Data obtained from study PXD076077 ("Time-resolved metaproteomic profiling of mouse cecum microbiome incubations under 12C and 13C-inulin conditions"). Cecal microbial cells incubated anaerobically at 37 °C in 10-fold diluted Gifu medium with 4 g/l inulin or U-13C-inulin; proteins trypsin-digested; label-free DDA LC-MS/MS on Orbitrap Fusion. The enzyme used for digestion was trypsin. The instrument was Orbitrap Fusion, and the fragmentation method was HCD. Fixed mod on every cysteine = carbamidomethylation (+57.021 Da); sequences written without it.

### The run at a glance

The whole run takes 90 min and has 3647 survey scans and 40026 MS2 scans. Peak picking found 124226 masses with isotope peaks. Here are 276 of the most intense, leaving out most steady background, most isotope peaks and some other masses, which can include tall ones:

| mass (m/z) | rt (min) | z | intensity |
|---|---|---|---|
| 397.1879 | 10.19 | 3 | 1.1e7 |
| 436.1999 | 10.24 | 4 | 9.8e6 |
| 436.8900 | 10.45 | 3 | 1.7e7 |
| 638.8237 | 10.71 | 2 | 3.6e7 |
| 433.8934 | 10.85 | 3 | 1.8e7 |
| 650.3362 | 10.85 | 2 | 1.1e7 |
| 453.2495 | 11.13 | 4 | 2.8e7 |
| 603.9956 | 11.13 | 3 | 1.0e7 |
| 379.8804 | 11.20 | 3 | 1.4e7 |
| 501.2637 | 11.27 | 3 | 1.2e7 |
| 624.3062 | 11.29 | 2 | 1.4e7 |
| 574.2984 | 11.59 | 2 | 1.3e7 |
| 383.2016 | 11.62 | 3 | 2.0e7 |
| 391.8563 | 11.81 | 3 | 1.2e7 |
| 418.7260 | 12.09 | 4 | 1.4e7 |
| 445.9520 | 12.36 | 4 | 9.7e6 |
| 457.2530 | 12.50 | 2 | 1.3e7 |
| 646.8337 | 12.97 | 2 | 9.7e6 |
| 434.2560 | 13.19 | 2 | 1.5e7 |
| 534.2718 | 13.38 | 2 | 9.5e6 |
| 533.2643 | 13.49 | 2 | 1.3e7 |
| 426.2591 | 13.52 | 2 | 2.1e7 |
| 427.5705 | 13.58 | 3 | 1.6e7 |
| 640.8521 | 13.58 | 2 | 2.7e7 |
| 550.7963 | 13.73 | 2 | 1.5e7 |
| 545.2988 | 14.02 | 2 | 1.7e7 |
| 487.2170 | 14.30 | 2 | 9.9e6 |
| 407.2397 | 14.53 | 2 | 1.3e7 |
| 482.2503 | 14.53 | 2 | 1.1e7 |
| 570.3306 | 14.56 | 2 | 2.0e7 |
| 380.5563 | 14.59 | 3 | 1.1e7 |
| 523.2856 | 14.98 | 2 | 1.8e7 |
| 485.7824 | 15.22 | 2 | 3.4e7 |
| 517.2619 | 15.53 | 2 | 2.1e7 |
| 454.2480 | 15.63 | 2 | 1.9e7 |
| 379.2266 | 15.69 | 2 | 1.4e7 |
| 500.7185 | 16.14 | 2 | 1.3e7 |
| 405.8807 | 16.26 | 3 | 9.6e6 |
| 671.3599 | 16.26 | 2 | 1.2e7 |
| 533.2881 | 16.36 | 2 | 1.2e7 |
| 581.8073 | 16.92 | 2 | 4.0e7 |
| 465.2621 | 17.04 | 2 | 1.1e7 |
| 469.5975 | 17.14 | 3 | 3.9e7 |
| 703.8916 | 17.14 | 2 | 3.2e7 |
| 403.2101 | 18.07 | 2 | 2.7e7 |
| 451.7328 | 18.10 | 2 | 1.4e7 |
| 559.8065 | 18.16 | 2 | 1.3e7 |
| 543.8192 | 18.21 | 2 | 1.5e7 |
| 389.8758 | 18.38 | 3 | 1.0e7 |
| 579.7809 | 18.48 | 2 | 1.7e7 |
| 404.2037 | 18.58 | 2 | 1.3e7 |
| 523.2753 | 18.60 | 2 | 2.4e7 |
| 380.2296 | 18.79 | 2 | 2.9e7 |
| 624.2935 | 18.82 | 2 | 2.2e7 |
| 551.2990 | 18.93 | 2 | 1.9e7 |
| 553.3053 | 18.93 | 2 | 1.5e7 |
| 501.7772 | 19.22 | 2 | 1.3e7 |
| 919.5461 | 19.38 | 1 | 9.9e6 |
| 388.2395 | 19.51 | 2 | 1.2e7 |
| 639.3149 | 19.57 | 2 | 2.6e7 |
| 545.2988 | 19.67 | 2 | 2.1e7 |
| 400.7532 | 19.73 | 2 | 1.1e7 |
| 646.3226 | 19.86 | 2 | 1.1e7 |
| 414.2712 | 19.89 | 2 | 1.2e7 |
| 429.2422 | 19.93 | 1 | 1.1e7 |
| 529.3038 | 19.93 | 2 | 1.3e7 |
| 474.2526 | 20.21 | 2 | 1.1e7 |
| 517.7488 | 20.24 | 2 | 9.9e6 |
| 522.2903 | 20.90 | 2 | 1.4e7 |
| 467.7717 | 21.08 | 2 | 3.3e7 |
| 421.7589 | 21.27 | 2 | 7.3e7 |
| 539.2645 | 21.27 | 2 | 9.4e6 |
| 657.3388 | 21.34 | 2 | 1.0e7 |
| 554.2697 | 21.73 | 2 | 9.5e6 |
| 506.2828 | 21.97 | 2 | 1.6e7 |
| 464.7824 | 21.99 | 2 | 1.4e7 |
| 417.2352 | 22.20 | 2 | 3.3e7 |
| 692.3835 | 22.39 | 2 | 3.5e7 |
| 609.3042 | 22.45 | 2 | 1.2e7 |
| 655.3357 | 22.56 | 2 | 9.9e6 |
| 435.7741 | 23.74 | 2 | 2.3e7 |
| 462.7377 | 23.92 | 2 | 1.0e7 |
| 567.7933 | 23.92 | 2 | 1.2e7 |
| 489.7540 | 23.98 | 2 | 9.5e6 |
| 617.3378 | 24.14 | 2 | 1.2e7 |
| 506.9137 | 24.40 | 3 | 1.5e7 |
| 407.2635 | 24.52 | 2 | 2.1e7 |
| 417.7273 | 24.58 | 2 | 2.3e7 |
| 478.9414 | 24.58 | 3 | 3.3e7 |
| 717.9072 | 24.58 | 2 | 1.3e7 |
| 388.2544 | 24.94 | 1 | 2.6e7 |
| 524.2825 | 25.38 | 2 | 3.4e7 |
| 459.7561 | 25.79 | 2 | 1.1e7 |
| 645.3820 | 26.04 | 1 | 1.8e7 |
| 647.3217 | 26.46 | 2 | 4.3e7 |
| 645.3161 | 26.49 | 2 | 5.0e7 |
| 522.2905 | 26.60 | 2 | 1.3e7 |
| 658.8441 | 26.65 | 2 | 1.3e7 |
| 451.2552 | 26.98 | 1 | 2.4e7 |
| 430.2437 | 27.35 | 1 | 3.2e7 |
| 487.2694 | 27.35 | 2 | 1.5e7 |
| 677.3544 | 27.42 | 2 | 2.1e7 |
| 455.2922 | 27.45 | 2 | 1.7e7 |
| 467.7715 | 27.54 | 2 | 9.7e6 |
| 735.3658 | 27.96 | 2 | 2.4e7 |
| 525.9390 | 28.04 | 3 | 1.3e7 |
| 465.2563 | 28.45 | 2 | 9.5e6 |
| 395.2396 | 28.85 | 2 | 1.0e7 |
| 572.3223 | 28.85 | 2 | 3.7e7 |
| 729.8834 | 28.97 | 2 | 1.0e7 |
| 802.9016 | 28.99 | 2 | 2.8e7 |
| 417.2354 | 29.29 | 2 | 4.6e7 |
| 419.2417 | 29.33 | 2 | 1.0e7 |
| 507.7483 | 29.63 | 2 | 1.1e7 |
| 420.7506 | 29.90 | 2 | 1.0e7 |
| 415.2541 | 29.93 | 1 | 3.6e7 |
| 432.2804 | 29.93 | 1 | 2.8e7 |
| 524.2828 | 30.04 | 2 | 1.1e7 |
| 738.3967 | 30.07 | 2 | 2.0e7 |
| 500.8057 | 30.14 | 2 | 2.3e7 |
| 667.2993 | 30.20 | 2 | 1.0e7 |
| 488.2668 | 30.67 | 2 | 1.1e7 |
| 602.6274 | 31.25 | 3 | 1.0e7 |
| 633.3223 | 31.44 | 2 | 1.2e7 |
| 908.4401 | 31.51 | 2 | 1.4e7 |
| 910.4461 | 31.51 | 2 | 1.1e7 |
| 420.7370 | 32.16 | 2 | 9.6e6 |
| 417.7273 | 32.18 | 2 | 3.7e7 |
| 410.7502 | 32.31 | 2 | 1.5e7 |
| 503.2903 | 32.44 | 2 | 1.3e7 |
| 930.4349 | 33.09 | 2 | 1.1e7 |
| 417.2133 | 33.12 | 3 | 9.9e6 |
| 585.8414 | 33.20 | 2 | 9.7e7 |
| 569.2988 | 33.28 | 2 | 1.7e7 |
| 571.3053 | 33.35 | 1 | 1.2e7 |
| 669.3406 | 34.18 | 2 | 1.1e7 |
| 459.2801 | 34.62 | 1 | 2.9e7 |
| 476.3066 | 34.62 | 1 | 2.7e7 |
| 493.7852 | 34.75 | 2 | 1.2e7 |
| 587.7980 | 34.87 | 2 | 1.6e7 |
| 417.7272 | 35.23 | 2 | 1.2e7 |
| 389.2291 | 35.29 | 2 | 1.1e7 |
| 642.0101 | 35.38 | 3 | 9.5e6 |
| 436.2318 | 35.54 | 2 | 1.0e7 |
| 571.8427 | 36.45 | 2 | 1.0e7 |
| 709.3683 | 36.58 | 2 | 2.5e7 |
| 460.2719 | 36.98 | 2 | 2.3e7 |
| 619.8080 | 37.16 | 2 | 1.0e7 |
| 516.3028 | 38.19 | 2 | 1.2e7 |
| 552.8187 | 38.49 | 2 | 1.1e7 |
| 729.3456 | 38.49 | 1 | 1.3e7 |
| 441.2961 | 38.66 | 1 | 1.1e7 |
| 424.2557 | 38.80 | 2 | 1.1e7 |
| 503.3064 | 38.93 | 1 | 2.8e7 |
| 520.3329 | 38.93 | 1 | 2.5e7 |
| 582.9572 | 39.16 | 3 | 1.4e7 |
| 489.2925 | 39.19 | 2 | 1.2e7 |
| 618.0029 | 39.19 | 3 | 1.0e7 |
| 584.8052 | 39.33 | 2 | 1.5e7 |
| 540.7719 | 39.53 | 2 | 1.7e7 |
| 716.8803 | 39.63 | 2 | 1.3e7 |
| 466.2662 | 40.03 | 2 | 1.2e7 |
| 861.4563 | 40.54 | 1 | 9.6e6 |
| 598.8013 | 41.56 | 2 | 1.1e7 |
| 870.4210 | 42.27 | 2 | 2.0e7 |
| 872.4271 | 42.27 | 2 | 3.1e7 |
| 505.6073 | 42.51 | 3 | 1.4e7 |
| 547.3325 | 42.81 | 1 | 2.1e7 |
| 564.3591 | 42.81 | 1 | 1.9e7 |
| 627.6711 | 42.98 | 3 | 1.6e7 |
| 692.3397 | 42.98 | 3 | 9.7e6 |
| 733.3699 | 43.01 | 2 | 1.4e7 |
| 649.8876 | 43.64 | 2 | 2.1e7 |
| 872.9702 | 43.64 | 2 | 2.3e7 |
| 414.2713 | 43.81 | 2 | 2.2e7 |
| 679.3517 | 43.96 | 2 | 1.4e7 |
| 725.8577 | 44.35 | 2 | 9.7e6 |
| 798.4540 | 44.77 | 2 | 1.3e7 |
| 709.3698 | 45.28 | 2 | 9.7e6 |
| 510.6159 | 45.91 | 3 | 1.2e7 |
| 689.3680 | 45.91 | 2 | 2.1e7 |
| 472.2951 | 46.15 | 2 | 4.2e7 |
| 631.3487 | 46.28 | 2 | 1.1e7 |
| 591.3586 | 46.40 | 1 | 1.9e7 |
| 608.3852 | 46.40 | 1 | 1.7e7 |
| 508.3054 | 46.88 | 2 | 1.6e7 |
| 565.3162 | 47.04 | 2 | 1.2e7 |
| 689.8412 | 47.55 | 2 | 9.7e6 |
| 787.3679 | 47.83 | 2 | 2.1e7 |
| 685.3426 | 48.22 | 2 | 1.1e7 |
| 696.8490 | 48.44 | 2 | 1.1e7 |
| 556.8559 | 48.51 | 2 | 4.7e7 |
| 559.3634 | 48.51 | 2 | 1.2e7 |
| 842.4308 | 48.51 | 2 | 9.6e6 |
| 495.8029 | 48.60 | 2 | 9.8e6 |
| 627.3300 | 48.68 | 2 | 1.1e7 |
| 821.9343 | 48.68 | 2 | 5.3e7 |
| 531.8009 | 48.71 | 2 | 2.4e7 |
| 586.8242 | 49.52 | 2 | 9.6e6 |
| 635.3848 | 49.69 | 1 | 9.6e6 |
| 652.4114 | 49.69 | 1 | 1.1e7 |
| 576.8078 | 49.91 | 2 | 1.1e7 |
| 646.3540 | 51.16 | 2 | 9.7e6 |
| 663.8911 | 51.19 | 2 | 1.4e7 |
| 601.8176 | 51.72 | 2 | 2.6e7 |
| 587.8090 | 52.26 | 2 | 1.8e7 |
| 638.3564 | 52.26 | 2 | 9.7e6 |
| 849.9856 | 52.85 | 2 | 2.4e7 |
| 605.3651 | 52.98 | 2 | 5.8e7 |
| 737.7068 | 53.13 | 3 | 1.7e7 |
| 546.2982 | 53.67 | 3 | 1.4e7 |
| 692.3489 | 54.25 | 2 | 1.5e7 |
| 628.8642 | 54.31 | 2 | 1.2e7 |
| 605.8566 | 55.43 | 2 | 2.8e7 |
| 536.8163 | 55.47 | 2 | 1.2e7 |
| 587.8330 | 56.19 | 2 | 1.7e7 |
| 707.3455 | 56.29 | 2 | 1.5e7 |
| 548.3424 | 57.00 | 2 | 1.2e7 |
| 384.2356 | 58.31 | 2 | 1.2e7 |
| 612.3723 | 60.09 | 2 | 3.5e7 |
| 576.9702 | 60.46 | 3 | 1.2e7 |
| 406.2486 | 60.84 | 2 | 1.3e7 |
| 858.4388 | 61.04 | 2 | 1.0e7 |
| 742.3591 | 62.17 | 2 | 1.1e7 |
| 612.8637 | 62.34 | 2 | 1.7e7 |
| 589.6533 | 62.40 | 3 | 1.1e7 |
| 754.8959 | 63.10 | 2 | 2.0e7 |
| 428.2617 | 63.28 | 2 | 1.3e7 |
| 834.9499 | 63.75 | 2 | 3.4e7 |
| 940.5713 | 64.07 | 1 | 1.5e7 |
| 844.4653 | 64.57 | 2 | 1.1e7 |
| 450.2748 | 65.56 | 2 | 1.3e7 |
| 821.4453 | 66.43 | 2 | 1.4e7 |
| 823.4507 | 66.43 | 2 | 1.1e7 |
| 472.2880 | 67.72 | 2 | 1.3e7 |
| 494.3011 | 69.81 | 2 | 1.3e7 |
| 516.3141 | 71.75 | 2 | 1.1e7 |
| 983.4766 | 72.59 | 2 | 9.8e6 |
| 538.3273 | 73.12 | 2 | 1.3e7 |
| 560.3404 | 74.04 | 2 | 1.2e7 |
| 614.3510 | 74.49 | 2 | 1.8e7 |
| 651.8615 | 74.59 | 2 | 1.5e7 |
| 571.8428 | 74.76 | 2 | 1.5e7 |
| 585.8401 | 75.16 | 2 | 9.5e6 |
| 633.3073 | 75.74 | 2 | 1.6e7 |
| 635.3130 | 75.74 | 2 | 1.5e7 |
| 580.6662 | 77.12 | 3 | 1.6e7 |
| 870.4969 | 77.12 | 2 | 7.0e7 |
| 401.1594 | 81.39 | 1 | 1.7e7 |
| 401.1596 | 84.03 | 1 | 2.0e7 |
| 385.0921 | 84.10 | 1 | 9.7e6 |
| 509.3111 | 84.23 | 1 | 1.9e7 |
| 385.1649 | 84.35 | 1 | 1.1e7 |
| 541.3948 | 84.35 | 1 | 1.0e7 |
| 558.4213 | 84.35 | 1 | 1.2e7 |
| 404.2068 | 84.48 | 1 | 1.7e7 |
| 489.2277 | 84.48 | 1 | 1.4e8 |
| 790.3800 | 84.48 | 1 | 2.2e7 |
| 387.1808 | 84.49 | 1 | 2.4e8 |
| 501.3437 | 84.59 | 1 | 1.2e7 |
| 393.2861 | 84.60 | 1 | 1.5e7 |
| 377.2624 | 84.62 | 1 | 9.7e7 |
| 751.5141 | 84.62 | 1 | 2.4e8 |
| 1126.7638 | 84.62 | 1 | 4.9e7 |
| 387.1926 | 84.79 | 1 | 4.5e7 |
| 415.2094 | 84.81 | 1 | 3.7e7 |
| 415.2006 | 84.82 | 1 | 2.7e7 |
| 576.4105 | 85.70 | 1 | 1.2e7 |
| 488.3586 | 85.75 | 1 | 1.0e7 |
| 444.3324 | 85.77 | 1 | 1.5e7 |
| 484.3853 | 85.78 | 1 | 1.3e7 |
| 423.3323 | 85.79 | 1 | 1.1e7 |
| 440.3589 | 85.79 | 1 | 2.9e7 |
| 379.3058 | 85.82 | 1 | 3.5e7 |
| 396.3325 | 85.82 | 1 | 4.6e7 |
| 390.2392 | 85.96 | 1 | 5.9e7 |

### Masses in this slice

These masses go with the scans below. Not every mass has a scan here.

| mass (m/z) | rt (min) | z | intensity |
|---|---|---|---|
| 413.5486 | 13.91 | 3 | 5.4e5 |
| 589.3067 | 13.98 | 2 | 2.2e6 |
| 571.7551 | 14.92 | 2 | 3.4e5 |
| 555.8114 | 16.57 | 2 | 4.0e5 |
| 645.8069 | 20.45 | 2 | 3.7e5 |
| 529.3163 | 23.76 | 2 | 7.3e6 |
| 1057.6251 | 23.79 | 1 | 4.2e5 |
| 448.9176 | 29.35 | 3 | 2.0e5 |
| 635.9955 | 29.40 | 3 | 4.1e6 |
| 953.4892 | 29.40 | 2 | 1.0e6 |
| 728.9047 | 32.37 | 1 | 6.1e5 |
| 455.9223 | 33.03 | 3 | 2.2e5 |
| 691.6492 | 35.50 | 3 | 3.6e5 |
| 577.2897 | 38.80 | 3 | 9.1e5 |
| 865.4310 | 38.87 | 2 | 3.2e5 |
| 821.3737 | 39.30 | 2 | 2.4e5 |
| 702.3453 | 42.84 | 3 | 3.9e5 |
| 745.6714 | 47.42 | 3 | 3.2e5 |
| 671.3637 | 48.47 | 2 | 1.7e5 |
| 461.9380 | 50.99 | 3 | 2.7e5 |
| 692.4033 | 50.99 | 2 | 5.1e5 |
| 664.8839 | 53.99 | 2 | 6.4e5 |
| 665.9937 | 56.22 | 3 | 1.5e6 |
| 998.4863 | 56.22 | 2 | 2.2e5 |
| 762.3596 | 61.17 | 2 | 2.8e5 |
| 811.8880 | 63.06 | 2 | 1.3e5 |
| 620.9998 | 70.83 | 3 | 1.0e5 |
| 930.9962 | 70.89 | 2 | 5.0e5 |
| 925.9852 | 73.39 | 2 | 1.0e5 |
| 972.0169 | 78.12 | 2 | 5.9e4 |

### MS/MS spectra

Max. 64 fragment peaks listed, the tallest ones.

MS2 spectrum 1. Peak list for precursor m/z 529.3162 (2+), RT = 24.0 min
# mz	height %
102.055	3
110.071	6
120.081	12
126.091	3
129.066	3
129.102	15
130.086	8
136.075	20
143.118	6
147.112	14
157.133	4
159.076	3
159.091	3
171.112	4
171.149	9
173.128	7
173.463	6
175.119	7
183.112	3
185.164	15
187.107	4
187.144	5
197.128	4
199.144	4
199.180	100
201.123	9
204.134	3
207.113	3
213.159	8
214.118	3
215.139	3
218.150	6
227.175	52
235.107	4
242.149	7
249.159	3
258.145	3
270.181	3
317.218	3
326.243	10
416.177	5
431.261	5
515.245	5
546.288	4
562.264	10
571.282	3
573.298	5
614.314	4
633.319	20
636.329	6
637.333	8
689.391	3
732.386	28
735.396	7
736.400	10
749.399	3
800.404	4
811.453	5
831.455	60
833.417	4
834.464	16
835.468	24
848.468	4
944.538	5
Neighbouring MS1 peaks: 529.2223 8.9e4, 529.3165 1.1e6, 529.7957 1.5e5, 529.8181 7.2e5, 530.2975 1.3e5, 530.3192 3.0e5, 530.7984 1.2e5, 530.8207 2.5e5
Assignment: IIVVSDNVAK, almost certain
What each peak is: 147.112 y1 | 218.150 y2 | 317.218 y3 | 431.261 y4 | 546.288 y5 | 633.319 y6 | 732.386 y7 | 831.455 y8 | 944.538 y9 | 227.175 b2 | 326.243 b3 | 129.102 y1-H2O | 130.086 y1-NH3 | 201.123 y2-NH3 | 199.180 a2 | 143.118 internal-VA-CO | 171.112 internal-VA | 171.149 internal-VV-CO | 185.164 internal-IV-CO | 187.107 internal-VS | 199.144 internal-VV | 213.159 internal-IV | 214.118 internal-NV | 416.177 internal-VSDN

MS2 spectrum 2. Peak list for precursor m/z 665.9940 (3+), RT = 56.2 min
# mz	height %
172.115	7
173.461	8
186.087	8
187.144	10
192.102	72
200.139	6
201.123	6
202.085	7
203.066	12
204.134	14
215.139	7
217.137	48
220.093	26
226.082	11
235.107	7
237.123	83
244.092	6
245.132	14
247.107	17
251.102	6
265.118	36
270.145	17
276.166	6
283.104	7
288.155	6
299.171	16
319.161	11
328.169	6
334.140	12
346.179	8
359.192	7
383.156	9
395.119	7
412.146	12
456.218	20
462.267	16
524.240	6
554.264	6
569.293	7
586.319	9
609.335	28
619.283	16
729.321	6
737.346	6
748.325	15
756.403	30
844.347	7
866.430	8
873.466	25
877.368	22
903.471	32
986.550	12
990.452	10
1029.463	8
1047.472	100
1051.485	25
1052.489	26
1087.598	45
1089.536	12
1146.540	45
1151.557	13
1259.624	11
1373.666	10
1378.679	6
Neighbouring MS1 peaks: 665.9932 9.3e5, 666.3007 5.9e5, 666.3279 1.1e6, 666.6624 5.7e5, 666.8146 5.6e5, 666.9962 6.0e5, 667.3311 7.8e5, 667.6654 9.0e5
Assignment: YTSSLANLVGLEEYHDGK, almost certain
What each peak is: 204.134 y2 | 319.161 y3 | 456.218 y4 | 619.283 y5 | 748.325 y6 | 877.368 y7 | 990.452 y8 | 1047.472 y9 | 524.240 y9(2+) | 1146.540 y10 | 1259.624 y11 | 1373.666 y12 | 866.430 y16(2+) | 265.118 b2 | 737.346 b7 | 1029.463 y9-H2O | 247.107 b2-H2O | 334.140 b3-H2O | 237.123 a2 | 186.087 internal-AN | 201.123 internal-SL | 270.145 internal-SSL-H2O | 288.155 internal-SSL | 299.171 internal-LAN | 359.192 internal-SSLA
Further peaks fit a co-eluting peptide: ENGEFFFSVTR (2+), giving 244.092 b2 | 276.166 y2 | 462.267 y4 | 609.335 y5 | 756.403 y6 | 903.471 y7 | 1089.536 y9

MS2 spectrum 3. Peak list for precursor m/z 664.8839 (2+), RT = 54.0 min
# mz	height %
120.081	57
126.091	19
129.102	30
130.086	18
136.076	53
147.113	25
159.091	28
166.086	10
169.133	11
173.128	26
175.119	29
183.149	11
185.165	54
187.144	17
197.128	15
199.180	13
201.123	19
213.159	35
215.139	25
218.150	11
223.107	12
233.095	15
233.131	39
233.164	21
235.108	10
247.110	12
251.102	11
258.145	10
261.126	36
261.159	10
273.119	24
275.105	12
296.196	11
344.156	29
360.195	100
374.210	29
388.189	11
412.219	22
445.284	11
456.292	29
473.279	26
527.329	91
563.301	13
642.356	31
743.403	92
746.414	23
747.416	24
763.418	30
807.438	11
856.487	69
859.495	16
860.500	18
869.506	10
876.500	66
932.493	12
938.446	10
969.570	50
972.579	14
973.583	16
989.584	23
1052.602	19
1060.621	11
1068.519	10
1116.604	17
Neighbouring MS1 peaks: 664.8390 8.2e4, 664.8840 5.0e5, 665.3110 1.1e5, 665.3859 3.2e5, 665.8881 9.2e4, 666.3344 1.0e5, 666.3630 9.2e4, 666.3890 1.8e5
Assignment: LVM[Oxidation]LLTDAPAIR, almost certain
What each peak is: 175.119 y1 | 456.292 y4 | 527.329 y5 | 642.356 y6 | 743.403 y7 | 856.487 y8 | 969.570 y9 | 1116.604 y10 | 213.159 b2 | 360.195 b3 | 473.279 b4 | 1052.602 y10-CH4SO | 296.196 b3-CH4SO | 185.165 a2 | 445.284 a4 | 374.210 internal-M[Oxidation]LL

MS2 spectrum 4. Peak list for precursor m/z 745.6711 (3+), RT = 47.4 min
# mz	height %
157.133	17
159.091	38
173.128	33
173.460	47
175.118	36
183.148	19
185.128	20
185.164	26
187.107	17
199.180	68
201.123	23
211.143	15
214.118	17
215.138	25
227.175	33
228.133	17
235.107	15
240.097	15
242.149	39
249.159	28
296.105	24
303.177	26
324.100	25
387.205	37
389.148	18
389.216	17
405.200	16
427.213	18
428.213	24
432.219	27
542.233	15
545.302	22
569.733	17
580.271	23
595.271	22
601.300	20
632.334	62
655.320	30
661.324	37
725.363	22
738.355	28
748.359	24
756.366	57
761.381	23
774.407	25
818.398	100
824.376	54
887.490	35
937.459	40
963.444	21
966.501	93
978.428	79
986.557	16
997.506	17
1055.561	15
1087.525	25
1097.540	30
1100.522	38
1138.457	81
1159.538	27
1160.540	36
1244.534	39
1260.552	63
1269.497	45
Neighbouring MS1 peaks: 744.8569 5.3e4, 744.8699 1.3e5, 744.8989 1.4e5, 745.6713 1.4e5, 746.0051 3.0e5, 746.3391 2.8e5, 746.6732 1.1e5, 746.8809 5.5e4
Assignment: AFEHGLTPIMCCGESLEQR, almost certain
What each peak is: 175.118 y1 | 303.177 y2 | 432.219 y3 | 545.302 y4 | 632.334 y5 | 761.381 y6 | 818.398 y7 | 978.428 y8 | 1138.457 y9 | 569.733 y9(2+) | 1269.497 y10 | 542.233 b5 | 655.320 b6 | 756.366 b7 | 427.213 b8(2+) | 966.501 b9 | 1097.540 b10 | 738.355 b7-H2O

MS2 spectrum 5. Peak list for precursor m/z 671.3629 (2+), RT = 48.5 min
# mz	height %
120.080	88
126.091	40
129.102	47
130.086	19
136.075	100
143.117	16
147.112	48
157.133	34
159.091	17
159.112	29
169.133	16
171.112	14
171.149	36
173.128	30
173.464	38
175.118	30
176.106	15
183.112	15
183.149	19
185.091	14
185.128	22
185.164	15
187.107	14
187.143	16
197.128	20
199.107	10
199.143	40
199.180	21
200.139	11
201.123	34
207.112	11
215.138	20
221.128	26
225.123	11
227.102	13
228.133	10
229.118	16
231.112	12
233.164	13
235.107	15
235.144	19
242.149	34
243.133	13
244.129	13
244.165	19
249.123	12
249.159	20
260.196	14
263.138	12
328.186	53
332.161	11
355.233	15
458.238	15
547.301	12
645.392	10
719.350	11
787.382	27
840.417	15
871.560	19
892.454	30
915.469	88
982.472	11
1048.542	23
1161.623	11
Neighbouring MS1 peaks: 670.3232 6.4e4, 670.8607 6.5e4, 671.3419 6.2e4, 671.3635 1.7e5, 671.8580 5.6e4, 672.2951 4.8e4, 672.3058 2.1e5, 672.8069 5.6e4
Assignment: VVEVPVGDAMIGR, almost certain
What each peak is: 175.118 y1 | 547.301 y5 | 719.350 y7 | 915.469 y9 | 458.238 y9(2+) | 199.143 b2 | 328.186 b3 | 171.149 a2

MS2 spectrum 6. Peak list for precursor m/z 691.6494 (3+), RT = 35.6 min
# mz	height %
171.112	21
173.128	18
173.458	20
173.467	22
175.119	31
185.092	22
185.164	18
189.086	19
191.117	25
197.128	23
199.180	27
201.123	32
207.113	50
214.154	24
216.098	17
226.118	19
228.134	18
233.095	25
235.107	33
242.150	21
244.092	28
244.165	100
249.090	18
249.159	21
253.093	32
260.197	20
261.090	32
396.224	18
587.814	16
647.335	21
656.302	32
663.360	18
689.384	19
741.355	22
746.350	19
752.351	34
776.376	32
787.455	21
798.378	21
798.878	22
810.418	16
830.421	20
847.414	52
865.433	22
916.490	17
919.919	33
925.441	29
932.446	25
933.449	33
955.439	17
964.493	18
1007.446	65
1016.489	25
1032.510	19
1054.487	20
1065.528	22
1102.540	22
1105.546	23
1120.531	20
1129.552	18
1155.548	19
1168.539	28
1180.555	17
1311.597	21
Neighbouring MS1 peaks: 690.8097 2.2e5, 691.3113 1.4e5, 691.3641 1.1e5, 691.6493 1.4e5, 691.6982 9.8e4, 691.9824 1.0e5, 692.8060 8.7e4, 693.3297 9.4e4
Assignment: YANENGLMDGTSADKFSPR, highly likely
What each peak is: 175.119 y1 | 1065.528 y10 | 1180.555 y11 | 1311.597 y12 | 656.302 y12(2+) | 741.355 y14(2+) | 798.378 y15(2+) | 919.919 y17(2+) | 955.439 y18(2+) | 235.107 b2 | 207.113 a2 | 798.878 y15(2+) 13C

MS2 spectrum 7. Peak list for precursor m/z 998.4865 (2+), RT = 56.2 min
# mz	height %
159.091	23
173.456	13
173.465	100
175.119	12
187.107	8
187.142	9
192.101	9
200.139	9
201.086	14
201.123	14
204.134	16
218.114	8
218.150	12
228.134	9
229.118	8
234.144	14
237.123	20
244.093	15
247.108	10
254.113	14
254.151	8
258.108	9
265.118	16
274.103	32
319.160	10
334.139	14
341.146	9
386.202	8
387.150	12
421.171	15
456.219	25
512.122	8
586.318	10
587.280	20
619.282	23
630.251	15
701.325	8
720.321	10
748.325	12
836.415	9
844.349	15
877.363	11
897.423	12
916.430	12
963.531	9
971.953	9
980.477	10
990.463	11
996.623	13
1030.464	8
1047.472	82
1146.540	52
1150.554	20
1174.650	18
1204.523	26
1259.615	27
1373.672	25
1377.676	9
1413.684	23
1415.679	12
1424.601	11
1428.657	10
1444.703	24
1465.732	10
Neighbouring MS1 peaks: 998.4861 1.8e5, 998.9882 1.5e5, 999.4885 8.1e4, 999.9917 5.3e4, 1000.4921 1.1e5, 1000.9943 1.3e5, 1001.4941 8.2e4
Same neutral mass as scan 2, at another charge and at about the same time. Recurring here: that scan's y4, y5, y6, y7, y9, y10, y11 and y12.
Assignment: YTSSLANLVGLEEYHDGK, almost certain
What each peak is: 204.134 y2 | 319.160 y3 | 456.219 y4 | 619.282 y5 | 748.325 y6 | 877.363 y7 | 1047.472 y9 | 1146.540 y10 | 1259.615 y11 | 1373.672 y12 | 1444.703 y13 | 265.118 b2 | 1377.676 b13 | 187.107 y2-NH3 | 247.108 b2-H2O | 334.139 b3-H2O | 421.171 b4-H2O | 720.321 b7-NH3 | 916.430 b17-H2O(2+) | 237.123 a2 | 200.139 internal-NL-CO | 201.123 internal-SL | 228.134 internal-NL | 386.202 internal-SLAN

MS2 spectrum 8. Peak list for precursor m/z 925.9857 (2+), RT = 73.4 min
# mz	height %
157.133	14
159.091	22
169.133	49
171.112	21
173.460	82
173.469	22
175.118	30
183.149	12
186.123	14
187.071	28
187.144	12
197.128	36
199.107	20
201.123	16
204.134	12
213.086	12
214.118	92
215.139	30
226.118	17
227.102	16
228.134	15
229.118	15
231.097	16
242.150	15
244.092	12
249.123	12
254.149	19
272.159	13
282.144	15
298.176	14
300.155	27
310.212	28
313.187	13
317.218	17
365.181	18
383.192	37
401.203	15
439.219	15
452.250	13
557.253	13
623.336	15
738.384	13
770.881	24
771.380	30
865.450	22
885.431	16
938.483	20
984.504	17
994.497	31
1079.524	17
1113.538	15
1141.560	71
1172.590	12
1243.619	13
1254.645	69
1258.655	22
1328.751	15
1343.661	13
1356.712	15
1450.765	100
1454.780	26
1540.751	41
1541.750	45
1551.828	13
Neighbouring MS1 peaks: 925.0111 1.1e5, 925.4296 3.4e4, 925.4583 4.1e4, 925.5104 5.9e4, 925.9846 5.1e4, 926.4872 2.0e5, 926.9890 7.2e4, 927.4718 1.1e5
Assignment: EGITPVLFENSTFLQR, almost certain
What each peak is: 175.118 y1 | 865.450 y7 | 994.497 y8 | 1141.560 y9 | 1254.645 y10 | 1450.765 y12 | 187.071 b2 | 300.155 b3 | 401.203 b4 | 282.144 b3-H2O | 383.192 b4-H2O | 272.159 a3 | 298.176 internal-TPV | 310.212 internal-PVL

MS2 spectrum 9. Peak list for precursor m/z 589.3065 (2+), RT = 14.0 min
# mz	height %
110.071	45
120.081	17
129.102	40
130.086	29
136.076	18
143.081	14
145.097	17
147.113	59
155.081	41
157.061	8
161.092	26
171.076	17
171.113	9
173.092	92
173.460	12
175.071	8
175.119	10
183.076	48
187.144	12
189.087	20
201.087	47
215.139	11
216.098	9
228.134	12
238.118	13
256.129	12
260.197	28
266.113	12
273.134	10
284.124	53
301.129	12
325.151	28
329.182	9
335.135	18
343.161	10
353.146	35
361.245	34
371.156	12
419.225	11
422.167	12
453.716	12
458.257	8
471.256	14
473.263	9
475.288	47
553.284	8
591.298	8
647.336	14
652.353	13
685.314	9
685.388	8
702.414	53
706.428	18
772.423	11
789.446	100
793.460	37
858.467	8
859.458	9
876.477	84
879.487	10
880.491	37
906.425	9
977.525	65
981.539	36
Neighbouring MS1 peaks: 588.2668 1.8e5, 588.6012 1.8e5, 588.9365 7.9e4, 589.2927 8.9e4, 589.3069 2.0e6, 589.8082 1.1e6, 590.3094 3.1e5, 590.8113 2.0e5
Assignment: EATSSNLNTLK, almost certain
What each peak is: 147.113 y1 | 260.197 y2 | 361.245 y3 | 475.288 y4 | 702.414 y6 | 789.446 y7 | 876.477 y8 | 977.525 y9 | 201.087 b2 | 129.102 y1-H2O | 130.086 y1-NH3 | 458.257 y4-NH3 | 685.388 y6-NH3 | 772.423 y7-NH3 | 858.467 y8-H2O | 859.458 y8-NH3 | 183.076 b2-H2O | 284.124 b3-H2O | 371.156 b4-H2O | 685.314 b7-H2O | 173.092 a2 | 157.061 internal-SS-H2O | 161.092 internal-TS-CO | 171.076 internal-TS-H2O | 175.071 internal-SS | 187.144 internal-TL-CO | 189.087 internal-TS | 215.139 internal-TL | 216.098 internal-NT | 228.134 internal-NL | 329.182 internal-LNT

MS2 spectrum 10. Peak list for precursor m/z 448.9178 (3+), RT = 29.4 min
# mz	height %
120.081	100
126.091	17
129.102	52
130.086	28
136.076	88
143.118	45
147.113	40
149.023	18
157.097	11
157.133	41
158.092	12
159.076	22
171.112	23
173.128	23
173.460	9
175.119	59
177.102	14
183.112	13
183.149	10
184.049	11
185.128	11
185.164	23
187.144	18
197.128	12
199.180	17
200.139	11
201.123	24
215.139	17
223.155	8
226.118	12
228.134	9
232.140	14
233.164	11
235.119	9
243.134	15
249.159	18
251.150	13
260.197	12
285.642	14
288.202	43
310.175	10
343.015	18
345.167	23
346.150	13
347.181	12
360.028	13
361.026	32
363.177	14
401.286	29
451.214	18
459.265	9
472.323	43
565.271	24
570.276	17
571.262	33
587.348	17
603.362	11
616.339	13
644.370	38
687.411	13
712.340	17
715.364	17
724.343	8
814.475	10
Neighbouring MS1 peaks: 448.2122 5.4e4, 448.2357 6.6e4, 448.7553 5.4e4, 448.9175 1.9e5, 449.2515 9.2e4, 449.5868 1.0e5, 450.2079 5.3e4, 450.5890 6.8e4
Assignment: QPHPAGLGDAILR, almost certain
What each peak is: 175.119 y1 | 288.202 y2 | 401.286 y3 | 472.323 y4 | 587.348 y5 | 644.370 y6 | 814.475 y8 | 226.118 b2 | 363.177 b3 | 158.092 y1-NH3 | 345.167 b3-H2O | 346.150 b3-NH3 | 570.276 b6-H2O | 571.262 b6-NH3 | 285.642 b6-H2O(2+) | 228.134 internal-GLG

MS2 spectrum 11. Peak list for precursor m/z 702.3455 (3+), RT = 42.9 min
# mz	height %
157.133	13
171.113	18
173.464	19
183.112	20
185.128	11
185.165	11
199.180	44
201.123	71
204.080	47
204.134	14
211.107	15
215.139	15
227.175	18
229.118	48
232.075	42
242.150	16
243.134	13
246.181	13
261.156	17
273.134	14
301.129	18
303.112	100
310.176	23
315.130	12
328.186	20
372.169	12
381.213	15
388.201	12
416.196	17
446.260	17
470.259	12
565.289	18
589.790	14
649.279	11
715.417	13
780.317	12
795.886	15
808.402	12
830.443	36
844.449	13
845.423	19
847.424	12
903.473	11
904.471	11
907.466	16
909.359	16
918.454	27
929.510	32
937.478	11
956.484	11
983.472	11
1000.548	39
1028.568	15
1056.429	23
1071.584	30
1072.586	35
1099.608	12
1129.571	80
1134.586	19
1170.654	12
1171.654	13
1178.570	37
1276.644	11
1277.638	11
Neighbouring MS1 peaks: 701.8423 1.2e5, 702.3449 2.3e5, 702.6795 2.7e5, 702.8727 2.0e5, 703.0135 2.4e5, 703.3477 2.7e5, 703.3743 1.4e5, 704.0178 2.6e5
Assignment: CAAIVAENFPEAEKEGLEK, highly likely
What each peak is: 446.260 y4 | 903.473 y8 | 1129.571 y10 | 565.289 y10(2+) | 1276.644 y11 | 795.886 y14(2+) | 845.423 y15(2+) | 937.478 y17(2+) | 232.075 b2 | 303.112 b3 | 416.196 b4 | 204.080 a2 | 388.201 a4 | 315.130 internal-AEN | 904.471 y8 13C | 1277.638 y11 13C

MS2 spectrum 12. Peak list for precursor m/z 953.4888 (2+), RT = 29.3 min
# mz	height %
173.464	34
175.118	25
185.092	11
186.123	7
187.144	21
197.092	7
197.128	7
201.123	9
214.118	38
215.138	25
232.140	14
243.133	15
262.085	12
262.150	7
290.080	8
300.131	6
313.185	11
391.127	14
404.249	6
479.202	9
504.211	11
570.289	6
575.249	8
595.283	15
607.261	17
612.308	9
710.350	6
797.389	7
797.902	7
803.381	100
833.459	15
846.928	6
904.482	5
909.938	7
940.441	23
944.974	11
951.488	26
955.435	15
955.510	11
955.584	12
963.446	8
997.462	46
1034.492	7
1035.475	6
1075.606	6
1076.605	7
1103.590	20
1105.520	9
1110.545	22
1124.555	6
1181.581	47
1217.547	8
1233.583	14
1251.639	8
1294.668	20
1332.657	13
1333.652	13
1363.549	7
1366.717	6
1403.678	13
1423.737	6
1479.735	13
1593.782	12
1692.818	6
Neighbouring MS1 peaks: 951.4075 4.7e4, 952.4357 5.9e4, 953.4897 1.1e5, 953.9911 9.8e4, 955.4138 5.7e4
Assignment: VNVNGGAIALGHPVGASGCR, almost certain
What each peak is: 175.118 y1 | 479.202 y4 | 607.261 y6 | 803.381 y8 | 940.441 y9 | 997.462 y10 | 1110.545 y11 | 1181.581 y12 | 1294.668 y13 | 1479.735 y16 | 1593.782 y17 | 797.389 y17(2+) | 846.928 y18(2+) | 214.118 b2 | 313.185 b3 | 612.308 b7 | 1103.590 b12 | 197.092 b2-NH3 | 595.283 b7-NH3 | 186.123 a2 | 944.974 p-NH3(2+) | 197.128 internal-PV | 300.131 internal-NGGA

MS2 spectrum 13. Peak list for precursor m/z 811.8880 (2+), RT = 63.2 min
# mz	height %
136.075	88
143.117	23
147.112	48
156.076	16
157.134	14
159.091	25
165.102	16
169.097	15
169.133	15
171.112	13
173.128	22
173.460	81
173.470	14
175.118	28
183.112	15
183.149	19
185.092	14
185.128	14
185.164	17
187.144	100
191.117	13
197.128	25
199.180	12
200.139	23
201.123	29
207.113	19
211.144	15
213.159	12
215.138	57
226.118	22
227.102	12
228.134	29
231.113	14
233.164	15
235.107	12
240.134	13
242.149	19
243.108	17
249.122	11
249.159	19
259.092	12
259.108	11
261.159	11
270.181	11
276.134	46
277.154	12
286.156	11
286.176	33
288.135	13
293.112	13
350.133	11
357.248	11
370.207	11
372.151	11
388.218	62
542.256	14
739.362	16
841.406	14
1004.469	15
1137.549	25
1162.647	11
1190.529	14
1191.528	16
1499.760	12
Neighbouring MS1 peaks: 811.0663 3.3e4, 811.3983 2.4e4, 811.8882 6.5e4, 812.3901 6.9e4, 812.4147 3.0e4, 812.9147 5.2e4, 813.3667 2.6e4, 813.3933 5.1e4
Assignment: TIAFGEYGLEAVESH, almost certain
What each peak is: 156.076 y1 | 243.108 y2 | 372.151 y3 | 542.256 y5 | 841.406 y8 | 1004.469 y9 | 1190.529 y11 | 215.138 b2 | 286.176 b3 | 197.128 b2-H2O | 187.144 a2 | 276.134 internal-AFG | 350.133 internal-GEY | 136.075 immonium Y | 1191.528 y11 13C

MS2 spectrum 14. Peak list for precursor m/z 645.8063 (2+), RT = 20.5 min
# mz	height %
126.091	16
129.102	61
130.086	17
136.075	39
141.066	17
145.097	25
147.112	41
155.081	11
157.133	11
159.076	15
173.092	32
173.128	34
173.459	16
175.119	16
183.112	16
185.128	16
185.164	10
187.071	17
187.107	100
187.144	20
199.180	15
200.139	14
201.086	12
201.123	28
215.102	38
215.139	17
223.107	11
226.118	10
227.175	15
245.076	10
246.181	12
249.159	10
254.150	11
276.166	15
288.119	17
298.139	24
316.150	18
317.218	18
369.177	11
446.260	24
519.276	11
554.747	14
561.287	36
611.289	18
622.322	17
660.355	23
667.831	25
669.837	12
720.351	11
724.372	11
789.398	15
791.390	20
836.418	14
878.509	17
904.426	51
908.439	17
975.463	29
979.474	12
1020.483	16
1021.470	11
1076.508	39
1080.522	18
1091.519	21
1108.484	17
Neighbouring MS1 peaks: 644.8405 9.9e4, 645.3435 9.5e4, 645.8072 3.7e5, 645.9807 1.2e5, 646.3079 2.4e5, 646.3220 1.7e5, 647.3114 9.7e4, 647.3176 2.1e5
Assignment: DVTADEVN[Deamidated]EAVK, almost certain
What each peak is: 147.112 y1 | 246.181 y2 | 317.218 y3 | 446.260 y4 | 561.287 y5 | 660.355 y6 | 789.398 y7 | 904.426 y8 | 975.463 y9 | 1076.508 y10 | 215.102 b2 | 316.150 b3 | 129.102 y1-H2O | 130.086 y1-NH3 | 298.139 b3-H2O | 369.177 b4-H2O | 187.107 a2 | 288.119 internal-TAD

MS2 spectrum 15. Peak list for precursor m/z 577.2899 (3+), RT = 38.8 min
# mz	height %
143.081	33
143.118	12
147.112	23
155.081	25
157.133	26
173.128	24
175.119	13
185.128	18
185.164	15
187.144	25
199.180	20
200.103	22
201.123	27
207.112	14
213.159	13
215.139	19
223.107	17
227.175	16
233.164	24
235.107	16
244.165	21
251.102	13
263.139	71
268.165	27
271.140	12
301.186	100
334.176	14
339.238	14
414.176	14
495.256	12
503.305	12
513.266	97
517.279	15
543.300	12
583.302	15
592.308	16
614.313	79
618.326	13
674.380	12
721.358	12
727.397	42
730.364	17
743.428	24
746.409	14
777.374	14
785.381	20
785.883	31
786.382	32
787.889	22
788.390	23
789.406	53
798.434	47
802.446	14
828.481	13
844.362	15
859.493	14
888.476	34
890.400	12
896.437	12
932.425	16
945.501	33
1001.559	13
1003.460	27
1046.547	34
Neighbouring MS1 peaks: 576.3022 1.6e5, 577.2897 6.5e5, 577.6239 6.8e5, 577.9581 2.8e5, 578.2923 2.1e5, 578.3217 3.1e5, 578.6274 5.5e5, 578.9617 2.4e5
Assignment: AAQFEHTFAITPDGPK, almost certain
What each peak is: 147.112 y1 | 244.165 y2 | 301.186 y3 | 513.266 y5 | 614.313 y6 | 727.397 y7 | 798.434 y8 | 945.501 y9 | 1046.547 y10 | 592.308 y11(2+) | 730.364 y13(2+) | 143.081 b2 | 271.140 b3 | 932.425 b8 | 1003.460 b9 | 495.256 y5-H2O | 583.302 y11-H2O(2+) | 721.358 y13-H2O(2+) | 785.381 y14-H2O(2+) | 785.883 y14-NH3(2+) | 155.081 internal-GP | 157.133 internal-AI-CO | 185.128 internal-AI | 187.144 internal-IT-CO | 200.103 internal-AQ | 215.139 internal-IT | 414.176 internal-FEH | 786.382 y14-NH3(2+) 13C

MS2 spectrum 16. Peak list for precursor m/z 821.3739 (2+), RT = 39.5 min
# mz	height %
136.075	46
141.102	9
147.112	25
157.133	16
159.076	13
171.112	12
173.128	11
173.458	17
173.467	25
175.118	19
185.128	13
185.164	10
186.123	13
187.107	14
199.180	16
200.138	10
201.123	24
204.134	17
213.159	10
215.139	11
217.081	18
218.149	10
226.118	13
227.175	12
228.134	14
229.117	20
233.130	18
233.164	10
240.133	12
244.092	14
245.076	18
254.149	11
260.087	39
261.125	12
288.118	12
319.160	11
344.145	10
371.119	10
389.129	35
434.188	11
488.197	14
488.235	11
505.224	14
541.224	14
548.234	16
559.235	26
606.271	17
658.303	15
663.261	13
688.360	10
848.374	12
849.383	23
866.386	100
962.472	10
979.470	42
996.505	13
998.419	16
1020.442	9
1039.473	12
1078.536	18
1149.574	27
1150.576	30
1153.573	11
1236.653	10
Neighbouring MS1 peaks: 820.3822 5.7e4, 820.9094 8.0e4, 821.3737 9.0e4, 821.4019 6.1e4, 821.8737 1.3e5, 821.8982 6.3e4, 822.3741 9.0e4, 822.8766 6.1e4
Assignment: TGESVAVWNSYEDGK, highly likely
What each peak is: 147.112 y1 | 204.134 y2 | 319.160 y3 | 998.419 y8 | 159.076 b2 | 288.118 b3 | 186.123 y2-H2O | 187.107 y2-NH3 | 136.075 immonium Y

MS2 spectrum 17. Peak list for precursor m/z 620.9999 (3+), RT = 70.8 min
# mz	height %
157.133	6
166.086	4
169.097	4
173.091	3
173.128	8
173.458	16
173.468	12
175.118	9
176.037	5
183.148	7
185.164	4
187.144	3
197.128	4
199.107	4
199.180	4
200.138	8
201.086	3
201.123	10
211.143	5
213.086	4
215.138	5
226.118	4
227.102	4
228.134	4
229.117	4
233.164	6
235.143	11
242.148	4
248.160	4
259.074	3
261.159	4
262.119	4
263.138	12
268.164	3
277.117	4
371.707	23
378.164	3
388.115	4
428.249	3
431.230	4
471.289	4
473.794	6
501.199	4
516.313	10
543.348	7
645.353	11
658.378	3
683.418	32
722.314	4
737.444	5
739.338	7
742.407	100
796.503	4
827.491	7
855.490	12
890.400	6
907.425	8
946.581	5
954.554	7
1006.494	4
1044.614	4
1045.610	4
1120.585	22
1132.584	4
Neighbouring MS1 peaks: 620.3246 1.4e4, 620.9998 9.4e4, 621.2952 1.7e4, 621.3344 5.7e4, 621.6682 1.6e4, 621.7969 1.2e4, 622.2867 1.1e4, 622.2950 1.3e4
Assignment: VYNFSAGPAVLPEEVLR, almost certain
What each peak is: 175.118 y1 | 516.313 y4 | 645.353 y5 | 742.407 y6 | 371.707 y6(2+) | 855.490 y7 | 428.249 y7(2+) | 954.554 y8 | 263.138 b2 | 739.338 b7 | 907.425 b9 | 1006.494 b10 | 722.314 b7-NH3 | 890.400 b9-NH3 | 235.143 a2 | 169.097 internal-PA | 183.148 internal-LP-CO | 199.107 internal-PE-CO | 201.123 internal-EV-CO | 211.143 internal-LP | 226.118 internal-AGP | 227.102 internal-PE | 229.117 internal-EV | 262.119 internal-NF | 268.164 internal-PAV

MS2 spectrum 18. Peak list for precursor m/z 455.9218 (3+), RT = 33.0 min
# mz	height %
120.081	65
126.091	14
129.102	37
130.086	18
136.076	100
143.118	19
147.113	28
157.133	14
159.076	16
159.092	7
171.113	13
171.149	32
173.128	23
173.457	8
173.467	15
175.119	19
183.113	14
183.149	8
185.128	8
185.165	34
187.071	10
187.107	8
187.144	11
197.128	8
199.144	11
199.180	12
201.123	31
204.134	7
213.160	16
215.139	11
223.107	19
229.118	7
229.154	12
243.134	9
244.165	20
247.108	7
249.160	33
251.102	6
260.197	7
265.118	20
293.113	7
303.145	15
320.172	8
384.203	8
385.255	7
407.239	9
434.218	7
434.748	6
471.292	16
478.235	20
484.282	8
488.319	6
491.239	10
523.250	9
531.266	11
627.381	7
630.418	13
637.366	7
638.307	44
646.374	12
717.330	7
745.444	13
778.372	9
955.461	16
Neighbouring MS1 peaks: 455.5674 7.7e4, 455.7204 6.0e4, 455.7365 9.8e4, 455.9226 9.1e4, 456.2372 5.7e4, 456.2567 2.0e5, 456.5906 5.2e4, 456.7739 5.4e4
Assignment: VVLVPDHFTPNK, highly likely
What each peak is: 147.113 y1 | 955.461 y8 | 478.235 y8(2+) | 199.144 b2 | 129.102 y1-H2O | 130.086 y1-NH3 | 171.149 a2 | 120.081 immonium F

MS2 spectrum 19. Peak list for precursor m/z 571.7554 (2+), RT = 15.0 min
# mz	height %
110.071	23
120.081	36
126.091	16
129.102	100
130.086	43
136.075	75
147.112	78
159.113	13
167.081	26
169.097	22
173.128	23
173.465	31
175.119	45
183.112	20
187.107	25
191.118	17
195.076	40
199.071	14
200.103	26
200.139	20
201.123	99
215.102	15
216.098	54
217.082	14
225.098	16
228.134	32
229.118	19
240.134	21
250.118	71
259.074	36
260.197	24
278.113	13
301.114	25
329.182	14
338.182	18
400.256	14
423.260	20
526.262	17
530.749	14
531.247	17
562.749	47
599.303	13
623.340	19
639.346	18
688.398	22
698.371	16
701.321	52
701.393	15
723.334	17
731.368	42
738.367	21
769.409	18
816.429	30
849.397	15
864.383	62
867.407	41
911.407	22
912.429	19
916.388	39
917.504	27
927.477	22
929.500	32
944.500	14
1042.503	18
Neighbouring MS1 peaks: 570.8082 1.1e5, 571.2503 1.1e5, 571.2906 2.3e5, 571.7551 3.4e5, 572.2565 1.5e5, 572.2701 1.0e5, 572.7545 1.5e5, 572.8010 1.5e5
Assignment: N[Deamidated]DDGTLSTYR, about even; or NDDGTLSTYR at M+1, less likely
The 1 Da shift has two readings: isotope or deamidation.
What each peak is (first sequence): 175.119 y1 | 338.182 y2 | 526.262 y4 | 639.346 y5 | 562.749 p-H2O(2+) | 136.075 immonium Y

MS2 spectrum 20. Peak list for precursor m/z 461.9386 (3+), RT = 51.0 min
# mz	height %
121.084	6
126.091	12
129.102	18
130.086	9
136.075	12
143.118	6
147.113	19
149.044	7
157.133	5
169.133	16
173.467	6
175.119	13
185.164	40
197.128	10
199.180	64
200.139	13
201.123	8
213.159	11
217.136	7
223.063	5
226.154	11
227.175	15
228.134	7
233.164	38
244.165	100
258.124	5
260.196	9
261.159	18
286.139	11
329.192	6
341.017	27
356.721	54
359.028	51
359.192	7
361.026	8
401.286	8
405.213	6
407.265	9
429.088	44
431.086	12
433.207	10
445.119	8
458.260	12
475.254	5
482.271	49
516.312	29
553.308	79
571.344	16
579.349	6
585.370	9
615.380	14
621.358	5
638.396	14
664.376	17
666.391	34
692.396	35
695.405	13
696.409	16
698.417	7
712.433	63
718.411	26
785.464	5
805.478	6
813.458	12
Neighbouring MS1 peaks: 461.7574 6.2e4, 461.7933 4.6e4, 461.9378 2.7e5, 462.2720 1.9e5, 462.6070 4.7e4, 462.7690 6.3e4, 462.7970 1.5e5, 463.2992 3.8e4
Assignment: RIPDAIFIVDPK, almost certain
What each peak is: 147.113 y1 | 244.165 y2 | 359.192 y3 | 458.260 y4 | 571.344 y5 | 718.411 y6 | 482.271 b4 | 553.308 b5 | 666.391 b6 | 813.458 b7 | 129.102 y1-H2O | 130.086 y1-NH3 | 226.154 y2-H2O | 175.119 b3-H2O(2+) | 638.396 a6 | 785.464 a7 | 475.254 internal-FIVD

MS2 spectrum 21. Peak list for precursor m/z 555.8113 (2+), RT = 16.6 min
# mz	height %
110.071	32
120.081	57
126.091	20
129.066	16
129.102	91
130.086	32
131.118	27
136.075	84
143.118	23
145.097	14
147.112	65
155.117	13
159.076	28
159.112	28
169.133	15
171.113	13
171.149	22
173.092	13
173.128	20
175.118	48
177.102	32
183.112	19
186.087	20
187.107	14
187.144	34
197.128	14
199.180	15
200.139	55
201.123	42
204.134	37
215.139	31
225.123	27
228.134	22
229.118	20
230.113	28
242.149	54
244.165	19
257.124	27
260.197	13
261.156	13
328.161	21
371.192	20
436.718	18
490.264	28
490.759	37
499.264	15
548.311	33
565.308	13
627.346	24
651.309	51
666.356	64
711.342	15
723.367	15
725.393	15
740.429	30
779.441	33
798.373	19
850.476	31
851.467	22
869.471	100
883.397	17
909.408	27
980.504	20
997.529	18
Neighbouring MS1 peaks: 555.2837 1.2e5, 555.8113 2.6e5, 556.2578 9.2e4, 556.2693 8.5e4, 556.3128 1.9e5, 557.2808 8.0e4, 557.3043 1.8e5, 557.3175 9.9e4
Assignment: IQELTEHLK, almost certain
What each peak is: 147.112 y1 | 260.197 y2 | 627.346 y5 | 740.429 y6 | 869.471 y7 | 997.529 y8 | 499.264 y8(2+) | 242.149 b2 | 371.192 b3 | 129.102 y1-H2O | 130.086 y1-NH3 | 851.467 y7-H2O | 980.504 y8-NH3 | 490.264 y8-H2O(2+) | 490.759 y8-NH3(2+) | 225.123 b2-NH3 | 110.071 immonium H

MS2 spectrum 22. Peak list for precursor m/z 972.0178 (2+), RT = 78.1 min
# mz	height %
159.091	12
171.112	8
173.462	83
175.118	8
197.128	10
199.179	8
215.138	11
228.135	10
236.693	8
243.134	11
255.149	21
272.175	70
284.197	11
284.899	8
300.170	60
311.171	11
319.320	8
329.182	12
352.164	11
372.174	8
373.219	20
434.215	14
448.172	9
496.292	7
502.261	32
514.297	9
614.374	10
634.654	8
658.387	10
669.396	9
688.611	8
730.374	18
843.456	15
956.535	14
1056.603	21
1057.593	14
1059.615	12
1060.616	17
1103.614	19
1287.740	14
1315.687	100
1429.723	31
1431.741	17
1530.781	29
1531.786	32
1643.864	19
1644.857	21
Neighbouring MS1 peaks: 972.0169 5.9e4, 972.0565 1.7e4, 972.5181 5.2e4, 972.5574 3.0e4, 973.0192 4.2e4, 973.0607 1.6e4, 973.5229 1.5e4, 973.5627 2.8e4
Assignment: WLLTNPDFIILDEPTR, about even; or WLLTNPDFLILDEPTR, about even
These differ only by I and L, which have the same mass.
What each peak is (first sequence): 175.118 y1 | 373.219 y3 | 502.261 y4 | 730.374 y6 | 843.456 y7 | 956.535 y8 | 1103.614 y9 | 1315.687 y11 | 1429.723 y12 | 1530.781 y13 | 1643.864 y14 | 300.170 b2 | 514.297 b4 | 496.292 b4-H2O | 272.175 a2 | 197.128 internal-LT-H2O | 215.138 internal-LT | 311.171 internal-LTN-H2O | 329.182 internal-LTN | 159.091 immonium W | 1531.786 y13 13C | 1644.857 y14 13C

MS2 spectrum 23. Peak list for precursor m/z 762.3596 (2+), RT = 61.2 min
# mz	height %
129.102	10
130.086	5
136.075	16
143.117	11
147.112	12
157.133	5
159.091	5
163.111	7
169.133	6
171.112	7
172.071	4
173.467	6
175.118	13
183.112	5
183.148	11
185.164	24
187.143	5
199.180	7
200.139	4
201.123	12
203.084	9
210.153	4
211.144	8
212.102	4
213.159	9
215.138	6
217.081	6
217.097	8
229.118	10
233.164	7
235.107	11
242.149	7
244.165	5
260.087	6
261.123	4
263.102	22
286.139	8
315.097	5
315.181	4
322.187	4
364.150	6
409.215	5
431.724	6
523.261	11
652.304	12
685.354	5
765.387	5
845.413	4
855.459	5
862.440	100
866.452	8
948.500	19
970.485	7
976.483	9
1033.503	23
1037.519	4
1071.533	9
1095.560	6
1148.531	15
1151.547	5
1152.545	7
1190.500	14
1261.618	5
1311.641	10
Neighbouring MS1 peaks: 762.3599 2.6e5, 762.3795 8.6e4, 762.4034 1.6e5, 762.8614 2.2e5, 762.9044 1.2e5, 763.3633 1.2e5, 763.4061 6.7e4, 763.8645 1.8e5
Assignment: FDLDGNPIENSFR, almost certain
What each peak is: 175.118 y1 | 322.187 y2 | 409.215 y3 | 523.261 y4 | 652.304 y5 | 765.387 y6 | 862.440 y7 | 431.724 y7(2+) | 976.483 y8 | 1033.503 y9 | 1148.531 y10 | 1261.618 y11 | 263.102 b2 | 845.413 y7-NH3 | 235.107 a2 | 286.139 internal-LDG

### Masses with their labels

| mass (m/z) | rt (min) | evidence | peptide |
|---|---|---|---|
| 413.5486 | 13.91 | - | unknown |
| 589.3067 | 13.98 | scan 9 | EATSSNLNTLK |
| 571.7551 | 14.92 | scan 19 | N[Deamidated]DDGTLSTYR (uncertain) |
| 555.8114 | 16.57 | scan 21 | IQELTEHLK |
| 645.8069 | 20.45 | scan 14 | DVTADEVN[Deamidated]EAVK |
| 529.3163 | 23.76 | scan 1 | IIVVSDNVAK |
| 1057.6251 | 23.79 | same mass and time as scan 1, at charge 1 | IIVVSDNVAK |
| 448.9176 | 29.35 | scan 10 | QPHPAGLGDAILR |
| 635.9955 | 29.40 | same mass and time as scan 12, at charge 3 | VNVNGGAIALGHPVGASGCR |
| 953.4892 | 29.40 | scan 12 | VNVNGGAIALGHPVGASGCR |
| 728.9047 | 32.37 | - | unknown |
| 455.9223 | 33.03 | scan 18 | VVLVPDHFTPNK |
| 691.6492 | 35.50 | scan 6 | YANENGLMDGTSADKFSPR |
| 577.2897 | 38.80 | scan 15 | AAQFEHTFAITPDGPK |
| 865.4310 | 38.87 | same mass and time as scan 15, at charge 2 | AAQFEHTFAITPDGPK |
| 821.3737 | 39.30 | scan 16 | TGESVAVWNSYEDGK |
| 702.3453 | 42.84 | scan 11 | CAAIVAENFPEAEKEGLEK |
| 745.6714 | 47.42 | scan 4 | AFEHGLTPIMCCGESLEQR |
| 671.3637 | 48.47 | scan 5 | VVEVPVGDAMIGR |
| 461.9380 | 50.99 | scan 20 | RIPDAIFIVDPK |
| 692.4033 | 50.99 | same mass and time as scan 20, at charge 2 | RIPDAIFIVDPK |
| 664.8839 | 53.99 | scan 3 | LVM[Oxidation]LLTDAPAIR |
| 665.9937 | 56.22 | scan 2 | YTSSLANLVGLEEYHDGK |
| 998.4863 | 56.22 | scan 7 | YTSSLANLVGLEEYHDGK |
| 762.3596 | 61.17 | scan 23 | FDLDGNPIENSFR |
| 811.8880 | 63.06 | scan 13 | TIAFGEYGLEAVESH |
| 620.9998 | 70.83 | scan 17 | VYNFSAGPAVLPEEVLR |
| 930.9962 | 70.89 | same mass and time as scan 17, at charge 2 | VYNFSAGPAVLPEEVLR |
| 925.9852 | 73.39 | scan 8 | EGITPVLFENSTFLQR |
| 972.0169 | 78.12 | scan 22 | WLLTNPDFIILDEPTR (I or L uncertain) |